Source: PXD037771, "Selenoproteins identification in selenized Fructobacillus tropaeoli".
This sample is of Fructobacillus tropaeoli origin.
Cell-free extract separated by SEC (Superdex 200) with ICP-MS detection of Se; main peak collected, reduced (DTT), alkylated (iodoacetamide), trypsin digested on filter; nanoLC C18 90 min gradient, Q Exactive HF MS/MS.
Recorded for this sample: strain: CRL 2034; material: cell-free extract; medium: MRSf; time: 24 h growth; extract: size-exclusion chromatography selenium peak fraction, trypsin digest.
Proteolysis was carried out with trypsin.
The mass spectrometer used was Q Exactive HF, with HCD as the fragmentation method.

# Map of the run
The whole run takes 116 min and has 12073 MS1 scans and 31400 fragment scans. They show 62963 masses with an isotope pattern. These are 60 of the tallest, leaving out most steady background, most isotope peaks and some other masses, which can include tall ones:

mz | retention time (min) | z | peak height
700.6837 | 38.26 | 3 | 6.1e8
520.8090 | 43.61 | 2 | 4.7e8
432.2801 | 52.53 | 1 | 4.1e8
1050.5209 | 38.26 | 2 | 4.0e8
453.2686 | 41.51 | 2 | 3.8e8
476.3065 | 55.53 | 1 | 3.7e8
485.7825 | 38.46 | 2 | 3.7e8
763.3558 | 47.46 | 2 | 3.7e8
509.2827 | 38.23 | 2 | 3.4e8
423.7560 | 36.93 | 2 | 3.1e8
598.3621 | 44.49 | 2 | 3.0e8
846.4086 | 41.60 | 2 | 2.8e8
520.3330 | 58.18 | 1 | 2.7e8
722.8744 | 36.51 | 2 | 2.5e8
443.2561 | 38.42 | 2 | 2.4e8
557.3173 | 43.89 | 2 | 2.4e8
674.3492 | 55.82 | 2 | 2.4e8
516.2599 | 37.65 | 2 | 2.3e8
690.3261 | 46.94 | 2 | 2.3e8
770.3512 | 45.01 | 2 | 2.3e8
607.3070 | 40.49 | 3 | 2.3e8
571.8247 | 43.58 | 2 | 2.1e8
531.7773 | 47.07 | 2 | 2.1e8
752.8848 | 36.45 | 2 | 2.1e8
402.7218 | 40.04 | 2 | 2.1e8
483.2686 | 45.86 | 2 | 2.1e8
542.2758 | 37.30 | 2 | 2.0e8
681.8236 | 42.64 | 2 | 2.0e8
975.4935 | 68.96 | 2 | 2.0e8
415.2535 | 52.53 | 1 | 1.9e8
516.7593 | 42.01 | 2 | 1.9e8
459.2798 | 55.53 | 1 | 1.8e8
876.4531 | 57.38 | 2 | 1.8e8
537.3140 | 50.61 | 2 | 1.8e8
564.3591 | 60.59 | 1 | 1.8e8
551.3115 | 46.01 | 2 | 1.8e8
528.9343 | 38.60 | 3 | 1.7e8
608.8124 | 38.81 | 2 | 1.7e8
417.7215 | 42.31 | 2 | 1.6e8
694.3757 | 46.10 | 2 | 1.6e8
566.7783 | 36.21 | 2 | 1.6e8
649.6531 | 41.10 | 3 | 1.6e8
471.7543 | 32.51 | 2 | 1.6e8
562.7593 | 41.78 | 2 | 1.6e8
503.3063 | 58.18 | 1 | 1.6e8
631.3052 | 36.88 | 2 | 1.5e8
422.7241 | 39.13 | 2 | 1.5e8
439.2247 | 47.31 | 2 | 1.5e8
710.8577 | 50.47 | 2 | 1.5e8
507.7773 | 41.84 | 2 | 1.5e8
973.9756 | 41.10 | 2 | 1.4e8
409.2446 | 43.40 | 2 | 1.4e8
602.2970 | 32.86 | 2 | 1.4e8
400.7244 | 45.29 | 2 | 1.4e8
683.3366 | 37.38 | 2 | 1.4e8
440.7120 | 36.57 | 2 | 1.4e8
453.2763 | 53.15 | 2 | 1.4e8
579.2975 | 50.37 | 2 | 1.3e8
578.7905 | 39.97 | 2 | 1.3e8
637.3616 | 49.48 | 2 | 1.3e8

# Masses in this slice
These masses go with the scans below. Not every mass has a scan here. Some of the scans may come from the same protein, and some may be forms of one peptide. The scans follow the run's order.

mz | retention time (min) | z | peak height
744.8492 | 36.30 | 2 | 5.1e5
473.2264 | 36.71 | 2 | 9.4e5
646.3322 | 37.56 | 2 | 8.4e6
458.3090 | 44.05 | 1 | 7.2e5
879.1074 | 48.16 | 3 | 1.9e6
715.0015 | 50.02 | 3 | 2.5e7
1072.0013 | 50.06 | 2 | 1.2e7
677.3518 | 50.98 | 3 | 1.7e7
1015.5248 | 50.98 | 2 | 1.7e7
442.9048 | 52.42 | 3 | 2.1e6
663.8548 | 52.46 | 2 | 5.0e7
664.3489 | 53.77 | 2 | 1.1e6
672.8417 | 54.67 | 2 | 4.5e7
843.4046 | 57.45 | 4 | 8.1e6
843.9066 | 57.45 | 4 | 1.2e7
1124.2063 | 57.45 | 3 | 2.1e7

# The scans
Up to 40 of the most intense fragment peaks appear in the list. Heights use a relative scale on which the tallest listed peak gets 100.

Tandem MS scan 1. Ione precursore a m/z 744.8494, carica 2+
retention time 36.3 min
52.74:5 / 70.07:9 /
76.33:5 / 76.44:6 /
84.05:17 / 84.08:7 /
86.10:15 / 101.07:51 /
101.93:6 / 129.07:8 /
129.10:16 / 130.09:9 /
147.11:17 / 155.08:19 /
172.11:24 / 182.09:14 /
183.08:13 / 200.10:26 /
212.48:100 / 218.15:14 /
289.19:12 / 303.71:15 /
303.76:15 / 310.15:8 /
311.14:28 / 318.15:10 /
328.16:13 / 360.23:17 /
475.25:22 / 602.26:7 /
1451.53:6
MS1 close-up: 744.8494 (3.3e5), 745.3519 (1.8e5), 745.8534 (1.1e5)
Matched peaks: 84.05 (imm Q-NH3), 84.08 (imm K-NH3), 86.10 (imm L/I), 101.07 (a1), 129.10 (y1-H2O), 130.09 (y1-NH3), 147.11 (y1), 172.11 (a2), 182.09 (b2-H2O), 183.08 (b2-NH3), 200.10 (b2), 218.15 (y2), 289.19 (y3), 310.15 (b3-H2O), 311.14 (b3-NH3), 328.16 (b3), 360.23 (y4), 475.25 (y5)
Peptide candidates:
1. QAQSDADNAIDAAAK - confident

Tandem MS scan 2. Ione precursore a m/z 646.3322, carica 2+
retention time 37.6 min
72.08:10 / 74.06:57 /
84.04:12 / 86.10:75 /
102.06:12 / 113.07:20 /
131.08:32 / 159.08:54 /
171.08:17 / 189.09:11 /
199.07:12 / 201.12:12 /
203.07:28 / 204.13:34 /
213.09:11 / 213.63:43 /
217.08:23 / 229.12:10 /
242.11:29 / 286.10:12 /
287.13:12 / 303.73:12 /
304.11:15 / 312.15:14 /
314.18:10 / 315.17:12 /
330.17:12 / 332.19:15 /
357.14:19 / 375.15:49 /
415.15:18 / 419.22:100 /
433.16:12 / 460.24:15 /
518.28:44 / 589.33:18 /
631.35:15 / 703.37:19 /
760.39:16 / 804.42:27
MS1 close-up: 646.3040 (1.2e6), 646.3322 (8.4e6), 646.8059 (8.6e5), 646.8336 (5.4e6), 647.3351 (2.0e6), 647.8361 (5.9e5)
Matched peaks: 72.08 (imm V), 74.06 (imm T), 84.04 (imm Q-NH3), 86.10 (imm L/I), 131.08 (a2), 159.08 (b2), 171.08 (ST-H2O internal), 189.09 (ST internal), 199.07 (TD-H2O internal), 201.12 (DI-CO internal), 204.13 (y2), 217.08 (TD internal), 229.12 (DI internal), 242.11 (b3-H2O), 286.10 (STD-H2O internal), 287.13 (TNA internal), 304.11 (STD internal), 312.15 (TDI-H2O internal), 314.18 (y3-H2O), 315.17 (y3-NH3), 330.17 (TDI internal), 332.19 (y3), 357.14 (b4-H2O), 375.15 (b4), 419.22 (y4), 589.33 (y6), 703.37 (y7), 804.42 (y8)
Peptide candidates:
1. ASTDITNAVSQGK - fairly confident

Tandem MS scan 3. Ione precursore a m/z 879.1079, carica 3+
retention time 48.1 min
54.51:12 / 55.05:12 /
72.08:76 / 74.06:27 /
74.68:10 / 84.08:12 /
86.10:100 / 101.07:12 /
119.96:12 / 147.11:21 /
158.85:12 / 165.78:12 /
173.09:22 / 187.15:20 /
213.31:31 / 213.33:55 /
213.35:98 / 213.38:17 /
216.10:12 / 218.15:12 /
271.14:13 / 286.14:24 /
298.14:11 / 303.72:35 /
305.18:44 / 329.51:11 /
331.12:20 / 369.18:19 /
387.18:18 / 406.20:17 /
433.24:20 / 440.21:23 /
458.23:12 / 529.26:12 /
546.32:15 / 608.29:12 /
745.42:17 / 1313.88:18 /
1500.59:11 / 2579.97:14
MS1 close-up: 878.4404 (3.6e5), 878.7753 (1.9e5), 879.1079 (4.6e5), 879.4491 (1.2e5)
Matched peaks: 72.08 (imm V), 74.06 (y1^2), 84.08 (imm K-NH3), 86.10 (imm L/I), 101.07 (imm Q), 147.11 (y1), 173.09 (TA internal), 216.10 (TN internal), 218.15 (y2), 271.14 (AAQ internal), 286.14 (b3), 305.18 (y3), 331.12 (TND internal), 369.18 (b4-H2O), 387.18 (b4), 433.24 (y4), 440.21 (b5-H2O), 458.23 (b5), 529.26 (b6), 546.32 (y5), 745.42 (y7)
Peptide candidates:
1. ADVTAAQNAGTATITNDTTAAQLQSAK at M+2 - fairly confident

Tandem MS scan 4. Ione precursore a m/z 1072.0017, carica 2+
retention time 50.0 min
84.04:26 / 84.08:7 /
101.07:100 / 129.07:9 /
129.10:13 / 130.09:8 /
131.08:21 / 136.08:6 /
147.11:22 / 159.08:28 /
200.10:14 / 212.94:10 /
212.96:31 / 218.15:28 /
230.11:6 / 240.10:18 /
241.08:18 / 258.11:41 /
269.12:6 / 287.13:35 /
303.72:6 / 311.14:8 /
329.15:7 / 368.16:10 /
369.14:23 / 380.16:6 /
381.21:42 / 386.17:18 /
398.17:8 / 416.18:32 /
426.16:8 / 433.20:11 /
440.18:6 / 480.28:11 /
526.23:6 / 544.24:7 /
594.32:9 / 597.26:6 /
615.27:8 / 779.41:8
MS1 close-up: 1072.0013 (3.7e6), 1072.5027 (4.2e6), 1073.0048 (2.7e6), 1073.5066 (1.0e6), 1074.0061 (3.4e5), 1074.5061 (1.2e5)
Matched peaks: 84.04 (imm E-H2O), 84.08 (imm K-NH3), 101.07 (imm Q), 129.10 (y1-H2O), 130.09 (y1-NH3), 131.08 (a2), 136.08 (imm Y), 147.11 (y1), 159.08 (b2), 200.10 (AQ internal), 218.15 (y2), 230.11 (QE-CO internal), 240.10 (QE-H2O internal), 258.11 (QE internal), 269.12 (b3-H2O), 287.13 (b3), 311.14 (AQE-H2O internal), 329.15 (AQE internal), 368.16 (QEQ-H2O internal), 381.21 (y3), 386.17 (QEQ internal), 398.17 (b4-H2O), 416.18 (b4), 480.28 (y4), 526.23 (b5-H2O), 544.24 (b5), 594.32 (y5), 597.26 (b6-H2O), 615.27 (b6), 779.41 (y7)
Peptide candidates:
1. SAQEQADADLATYGQNVYAK - confident

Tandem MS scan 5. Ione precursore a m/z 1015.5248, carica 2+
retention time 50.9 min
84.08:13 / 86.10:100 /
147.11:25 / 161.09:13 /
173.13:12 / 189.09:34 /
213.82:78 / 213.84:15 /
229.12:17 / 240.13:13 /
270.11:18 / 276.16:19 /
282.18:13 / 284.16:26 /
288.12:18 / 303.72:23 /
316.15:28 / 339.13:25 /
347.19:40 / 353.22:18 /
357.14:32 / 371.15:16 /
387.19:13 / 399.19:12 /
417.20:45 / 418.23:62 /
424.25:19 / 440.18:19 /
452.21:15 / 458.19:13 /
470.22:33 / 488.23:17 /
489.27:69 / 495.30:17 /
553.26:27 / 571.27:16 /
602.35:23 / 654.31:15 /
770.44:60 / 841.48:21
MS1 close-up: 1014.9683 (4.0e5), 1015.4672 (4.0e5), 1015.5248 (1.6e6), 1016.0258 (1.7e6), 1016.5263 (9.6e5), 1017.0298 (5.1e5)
Matched peaks: 84.08 (imm K-NH3), 86.10 (imm L/I), 147.11 (y1), 161.09 (a2), 189.09 (b2), 229.12 (ID internal), 240.13 (APA internal), 270.11 (DAT-H2O internal), 276.16 (y2), 282.18 (PAL internal), 284.16 (b3-H2O), 288.12 (DAT internal), 316.15 (SID internal), 347.19 (y3), 353.22 (APAL internal), 387.19 (SIDA internal), 399.19 (b4-H2O), 417.20 (b4), 418.23 (y4), 424.25 (PALAA internal), 470.22 (b5-H2O), 488.23 (b5), 489.27 (y5), 495.30 (PALAAA internal), 571.27 (b6-H2O), 602.35 (y6), 770.44 (y8), 841.48 (y9)
Peptide candidates:
1. TSIDATTSQANVAPALAAAEK - confident

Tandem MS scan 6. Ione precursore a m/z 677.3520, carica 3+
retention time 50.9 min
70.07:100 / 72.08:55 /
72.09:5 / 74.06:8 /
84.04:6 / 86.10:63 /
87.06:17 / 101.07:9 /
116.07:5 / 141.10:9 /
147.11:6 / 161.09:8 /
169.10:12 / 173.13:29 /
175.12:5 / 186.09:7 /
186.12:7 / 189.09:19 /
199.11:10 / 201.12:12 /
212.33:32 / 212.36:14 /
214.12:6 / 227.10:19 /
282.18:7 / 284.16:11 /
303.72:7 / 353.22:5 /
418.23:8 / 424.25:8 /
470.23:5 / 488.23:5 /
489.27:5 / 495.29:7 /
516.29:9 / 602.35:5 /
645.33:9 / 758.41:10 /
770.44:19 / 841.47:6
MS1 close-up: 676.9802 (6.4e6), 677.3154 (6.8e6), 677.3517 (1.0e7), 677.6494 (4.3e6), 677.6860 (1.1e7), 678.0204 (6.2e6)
The same neutral mass as scan 5, at another charge and at about the same time. Recurring here: that scan's b2, b5, y1, y4, y5, y6, y8 and y9.
Matched peaks: 70.07 (imm P), 72.08 (imm V), 74.06 (y1^2), 84.04 (imm E-H2O), 86.10 (imm L/I), 87.06 (imm N), 101.07 (imm Q), 141.10 (AP-CO internal), 147.11 (y1), 161.09 (a2), 169.10 (AP internal), 173.13 (SI-CO internal), 186.09 (AN internal), 186.12 (NV-CO internal), 189.09 (b2), 201.12 (SI internal), 214.12 (NV internal), 282.18 (PAL internal), 284.16 (b3-H2O), 353.22 (APAL internal), 418.23 (y4), 424.25 (PALAA internal), 470.23 (b5-H2O), 488.23 (b5), 489.27 (y5), 495.29 (PALAAA internal), 602.35 (y6), 770.44 (y8), 841.47 (y9)
Peptide candidates:
1. TSIDATTSQANVAPALAAAEK - fairly confident

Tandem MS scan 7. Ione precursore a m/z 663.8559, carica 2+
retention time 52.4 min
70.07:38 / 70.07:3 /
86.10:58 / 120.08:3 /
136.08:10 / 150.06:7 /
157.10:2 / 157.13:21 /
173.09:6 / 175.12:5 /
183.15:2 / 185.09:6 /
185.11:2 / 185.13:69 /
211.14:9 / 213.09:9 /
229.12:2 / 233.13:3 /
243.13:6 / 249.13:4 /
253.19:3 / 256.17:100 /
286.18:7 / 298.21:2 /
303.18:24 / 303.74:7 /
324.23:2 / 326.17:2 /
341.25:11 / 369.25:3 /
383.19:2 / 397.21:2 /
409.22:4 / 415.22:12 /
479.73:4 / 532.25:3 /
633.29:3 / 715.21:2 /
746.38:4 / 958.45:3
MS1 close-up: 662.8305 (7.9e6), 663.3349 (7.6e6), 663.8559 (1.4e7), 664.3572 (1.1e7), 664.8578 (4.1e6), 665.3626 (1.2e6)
Matched peaks: 70.07 (imm P), 86.10 (imm L/I), 157.13 (a2), 175.12 (y1), 183.15 (LP-CO internal), 185.09 (PD-CO internal), 185.13 (b2), 211.14 (LP internal), 213.09 (PD internal), 229.12 (DL internal), 256.17 (b3), 303.18 (y2), 326.17 (LPD internal), 341.25 (a4), 369.25 (b4), 397.21 (ALPD internal), 479.73 (y8^2), 532.25 (y4), 633.29 (y5), 746.38 (y6), 958.45 (y8)
Peptide candidates:
1. IAALPDLTNDQR - confident

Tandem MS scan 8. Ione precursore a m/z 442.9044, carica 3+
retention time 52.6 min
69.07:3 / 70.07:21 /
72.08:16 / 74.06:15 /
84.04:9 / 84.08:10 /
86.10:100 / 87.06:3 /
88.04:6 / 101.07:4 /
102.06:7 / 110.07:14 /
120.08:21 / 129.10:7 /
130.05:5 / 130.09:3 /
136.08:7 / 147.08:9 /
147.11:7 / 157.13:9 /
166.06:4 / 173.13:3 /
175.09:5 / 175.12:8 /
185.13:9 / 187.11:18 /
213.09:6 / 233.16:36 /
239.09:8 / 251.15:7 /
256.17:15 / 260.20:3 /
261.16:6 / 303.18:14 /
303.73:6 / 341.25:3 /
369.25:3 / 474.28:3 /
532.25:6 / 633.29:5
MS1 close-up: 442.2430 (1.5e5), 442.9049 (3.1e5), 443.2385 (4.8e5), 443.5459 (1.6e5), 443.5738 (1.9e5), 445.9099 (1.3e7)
The same neutral mass as scan 7, in a different charge state and at about the same time. Recurring here: scan 7's b2, b3, b4, y1, y2, y4 and y5.
Matched peaks: 70.07 (imm P), 74.06 (imm T), 84.04 (imm Q-NH3), 86.10 (imm L/I), 87.06 (imm N), 88.04 (imm D), 101.07 (imm Q), 157.13 (a2), 175.12 (y1), 185.13 (b2), 213.09 (PD internal), 256.17 (b3), 303.18 (y2), 341.25 (a4), 369.25 (b4), 532.25 (y4), 633.29 (y5)
Peptide candidates:
1. IAALPDLTNDQR - confident

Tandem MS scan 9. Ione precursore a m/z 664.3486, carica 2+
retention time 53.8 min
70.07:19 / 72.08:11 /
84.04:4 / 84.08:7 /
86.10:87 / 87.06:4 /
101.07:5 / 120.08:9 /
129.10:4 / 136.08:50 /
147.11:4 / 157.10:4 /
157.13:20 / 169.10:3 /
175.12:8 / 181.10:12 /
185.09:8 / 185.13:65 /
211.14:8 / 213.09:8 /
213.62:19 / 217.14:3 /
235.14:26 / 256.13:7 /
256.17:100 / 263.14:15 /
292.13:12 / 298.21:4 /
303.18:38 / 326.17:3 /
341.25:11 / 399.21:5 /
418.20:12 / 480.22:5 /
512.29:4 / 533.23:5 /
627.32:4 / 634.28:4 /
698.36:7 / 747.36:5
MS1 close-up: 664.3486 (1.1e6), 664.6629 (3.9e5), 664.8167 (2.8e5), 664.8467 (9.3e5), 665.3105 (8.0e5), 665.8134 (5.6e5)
Compared with scan 7, the neutral mass is about 0.99 Da heavier. Shared peaks include that scan's b2, b3, y1 and y2. Moved by the same mass, divided by the ion's charge: that scan's y4 to 533.23, y5 to 634.28, y6 to 747.36, y8^2 to 480.22.
Matched peaks: 70.07 (imm P), 84.04 (imm Q-NH3), 86.10 (imm L/I), 101.07 (imm Q), 157.13 (a2), 175.12 (y1), 185.09 (PD-CO internal), 185.13 (b2), 211.14 (LP internal), 213.09 (PD internal), 256.17 (b3), 303.18 (y2), 326.17 (LPD internal), 418.20 (y3), 480.22 (y8^2), 533.23 (y4), 634.28 (y5), 747.36 (y6)
Peptide candidates:
1. IAALPDLTN[Deamidated]DQR - confident

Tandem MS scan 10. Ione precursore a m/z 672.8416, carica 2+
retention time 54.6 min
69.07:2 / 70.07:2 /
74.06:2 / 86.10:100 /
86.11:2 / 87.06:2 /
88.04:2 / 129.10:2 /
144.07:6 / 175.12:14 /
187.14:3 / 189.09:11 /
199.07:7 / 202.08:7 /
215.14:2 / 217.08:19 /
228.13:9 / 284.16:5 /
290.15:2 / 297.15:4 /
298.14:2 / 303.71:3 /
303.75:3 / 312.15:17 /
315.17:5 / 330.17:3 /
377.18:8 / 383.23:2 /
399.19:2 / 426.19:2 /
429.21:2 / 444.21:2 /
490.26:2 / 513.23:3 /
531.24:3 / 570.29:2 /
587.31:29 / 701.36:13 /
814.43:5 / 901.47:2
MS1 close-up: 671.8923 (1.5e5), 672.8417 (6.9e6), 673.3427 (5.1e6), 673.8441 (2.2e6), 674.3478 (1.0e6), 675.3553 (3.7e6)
Matched peaks: 70.07 (imm P), 74.06 (imm T), 86.10 (imm L/I), 87.06 (imm N), 88.04 (a1), 175.12 (y1), 187.14 (TI-CO internal), 189.09 (a2), 199.07 (b2-H2O), 202.08 (NS internal), 215.14 (TI internal), 217.08 (b2), 228.13 (IN internal), 290.15 (y2), 297.15 (INS-H2O internal), 312.15 (b3-H2O), 315.17 (INS internal), 330.17 (b3), 377.18 (y3), 426.19 (b4-H2O), 429.21 (NSLN internal), 444.21 (b4), 490.26 (y4), 513.23 (b5-H2O), 531.24 (b5), 570.29 (y5-NH3), 587.31 (y5), 701.36 (y6), 814.43 (y7), 901.47 (y8)
Peptide candidates:
1. DTINSLNPLSDR - confident

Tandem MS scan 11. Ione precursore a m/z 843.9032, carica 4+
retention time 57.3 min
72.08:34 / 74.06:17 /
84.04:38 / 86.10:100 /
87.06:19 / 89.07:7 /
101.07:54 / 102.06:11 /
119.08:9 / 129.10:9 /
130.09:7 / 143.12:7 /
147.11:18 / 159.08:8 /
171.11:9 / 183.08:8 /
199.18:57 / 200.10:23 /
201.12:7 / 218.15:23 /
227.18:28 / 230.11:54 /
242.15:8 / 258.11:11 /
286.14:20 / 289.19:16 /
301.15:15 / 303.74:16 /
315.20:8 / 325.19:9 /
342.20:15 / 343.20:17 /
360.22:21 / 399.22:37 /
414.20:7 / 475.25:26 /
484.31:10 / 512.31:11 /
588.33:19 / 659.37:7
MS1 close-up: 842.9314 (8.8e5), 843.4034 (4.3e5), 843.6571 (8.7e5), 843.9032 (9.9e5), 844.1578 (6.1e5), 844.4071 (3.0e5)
Matched peaks: 72.08 (imm V), 74.06 (y1^2), 84.04 (imm E-H2O), 86.10 (imm L/I), 87.06 (imm N), 101.07 (imm Q), 102.06 (imm E), 129.10 (y1-H2O), 130.09 (y1-NH3), 143.12 (GI-CO internal), 147.11 (y1), 171.11 (GI internal), 199.18 (a2), 200.10 (QA internal), 201.12 (y2-NH3), 218.15 (y2), 227.18 (b2), 230.11 (TQ internal), 242.15 (IQ internal), 258.11 (QE internal), 286.14 (IDG internal), 289.19 (y3), 301.15 (TQA internal), 342.20 (b3), 343.20 (y4-NH3), 360.22 (y4), 399.22 (b4), 414.20 (DGIQ internal), 475.25 (y5), 484.31 (a5), 512.31 (b5), 588.33 (y6), 659.37 (y7)
Peptide candidates:
1. IIDGIQETAENNN[Deamidated]QAAVTQAQSDADNAIDAAAK at M+1 - doubtful
2. IIDGIQETAEN[Deamidated]NNQAAVTQAQSDADNAIDAAAK at M+1 - doubtful
3. IIDGIQETAENN[Deamidated]NQAAVTQAQSDADNAIDAAAK at M+1 - doubtful
4. IIDGIQETAENNNQAAVTQAQSDADN[Deamidated]AIDAAAK at M+1 - doubtful

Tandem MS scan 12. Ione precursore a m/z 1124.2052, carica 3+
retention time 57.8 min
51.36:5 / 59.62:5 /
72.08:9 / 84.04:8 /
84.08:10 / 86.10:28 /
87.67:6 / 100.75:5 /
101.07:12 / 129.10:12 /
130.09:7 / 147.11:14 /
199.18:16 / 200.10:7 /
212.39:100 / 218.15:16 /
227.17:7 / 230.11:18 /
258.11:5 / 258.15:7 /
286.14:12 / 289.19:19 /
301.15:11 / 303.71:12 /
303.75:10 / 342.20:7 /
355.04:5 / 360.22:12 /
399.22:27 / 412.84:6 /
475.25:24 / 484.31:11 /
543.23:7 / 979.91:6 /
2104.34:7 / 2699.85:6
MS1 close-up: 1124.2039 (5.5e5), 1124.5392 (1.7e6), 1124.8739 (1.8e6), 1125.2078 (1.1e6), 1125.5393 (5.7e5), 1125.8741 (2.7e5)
Relative to scan 1, this peptide measures about 1881.91 Da heavier. Shared peaks include that scan's y1, y2, y3, y4 and y5.
Matched peaks: 72.08 (imm V), 84.04 (imm E-H2O), 84.08 (imm K-NH3), 86.10 (imm L/I), 101.07 (imm Q), 129.10 (y1-H2O), 130.09 (y1-NH3), 147.11 (y1), 199.18 (a2), 218.15 (y2), 227.17 (b2), 258.11 (DAA internal), 286.14 (IDG internal), 289.19 (y3), 301.15 (TQA internal), 342.20 (b3), 360.22 (y4), 399.22 (b4), 475.25 (y5)
Peptide candidates:
1. IIDGIQETAENNNQAAVTQAQSDADNAIDAAAK - fairly confident

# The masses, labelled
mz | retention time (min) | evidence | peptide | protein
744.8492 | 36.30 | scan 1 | QAQSDADNAIDAAAK | Exopolysaccharide export protein/domain GumC/Wzc1 (GumC) (A0ABN9YNG7)
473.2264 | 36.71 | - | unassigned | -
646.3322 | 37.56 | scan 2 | ASTDITNAVSQGK | Exopolysaccharide export protein/domain GumC/Wzc1 (GumC) (A0ABN9YNG7)
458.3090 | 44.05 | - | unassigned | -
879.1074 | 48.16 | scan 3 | ADVTAAQNAGTATITNDTTAAQLQSAK at M+2 | Exopolysaccharide export protein/domain GumC/Wzc1 (GumC) (A0ABN9YNG7)
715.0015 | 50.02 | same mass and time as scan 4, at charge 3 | SAQEQADADLATYGQNVYAK | Exopolysaccharide export protein/domain GumC/Wzc1 (GumC) (A0ABN9YNG7)
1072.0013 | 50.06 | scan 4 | SAQEQADADLATYGQNVYAK | Exopolysaccharide export protein/domain GumC/Wzc1 (GumC) (A0ABN9YNG7)
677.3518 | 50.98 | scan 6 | TSIDATTSQANVAPALAAAEK | Exopolysaccharide export protein/domain GumC/Wzc1 (GumC) (A0ABN9YNG7)
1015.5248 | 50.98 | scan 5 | TSIDATTSQANVAPALAAAEK | Exopolysaccharide export protein/domain GumC/Wzc1 (GumC) (A0ABN9YNG7)
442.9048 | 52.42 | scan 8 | IAALPDLTNDQR | Exopolysaccharide export protein/domain GumC/Wzc1 (GumC) (A0ABN9YNG7)
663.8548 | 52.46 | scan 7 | IAALPDLTNDQR | Exopolysaccharide export protein/domain GumC/Wzc1 (GumC) (A0ABN9YNG7)
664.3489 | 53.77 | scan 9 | IAALPDLTN[Deamidated]DQR | Exopolysaccharide export protein/domain GumC/Wzc1 (GumC) (A0ABN9YNG7)
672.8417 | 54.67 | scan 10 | DTINSLNPLSDR | Exopolysaccharide export protein/domain GumC/Wzc1 (GumC) (A0ABN9YNG7)
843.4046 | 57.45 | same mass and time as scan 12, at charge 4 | IIDGIQETAENNNQAAVTQAQSDADNAIDAAAK | Exopolysaccharide export protein/domain GumC/Wzc1 (GumC) (A0ABN9YNG7)
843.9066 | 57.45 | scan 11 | IIDGIQETAENNN[Deamidated]QAAVTQAQSDADNAIDAAAK at M+1 (only a guess) | Exopolysaccharide export protein/domain GumC/Wzc1 (GumC) (A0ABN9YNG7), if the peptide is right
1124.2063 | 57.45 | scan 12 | IIDGIQETAENNNQAAVTQAQSDADNAIDAAAK | Exopolysaccharide export protein/domain GumC/Wzc1 (GumC) (A0ABN9YNG7)

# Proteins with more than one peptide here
- Scans 1, 2, 3, 4, 5, 6, 7, 8, 9, 10 and 12: 8 peptides of Exopolysaccharide export protein/domain GumC/Wzc1 (GumC) (R53137_KAKDMLNK_00104, A0ABN9YNG7). These scans cover residues 2181-2212, 2215-2281, 2321-2347 and 2392-2403 of its 5165 residues. Scan 11 may belong here too.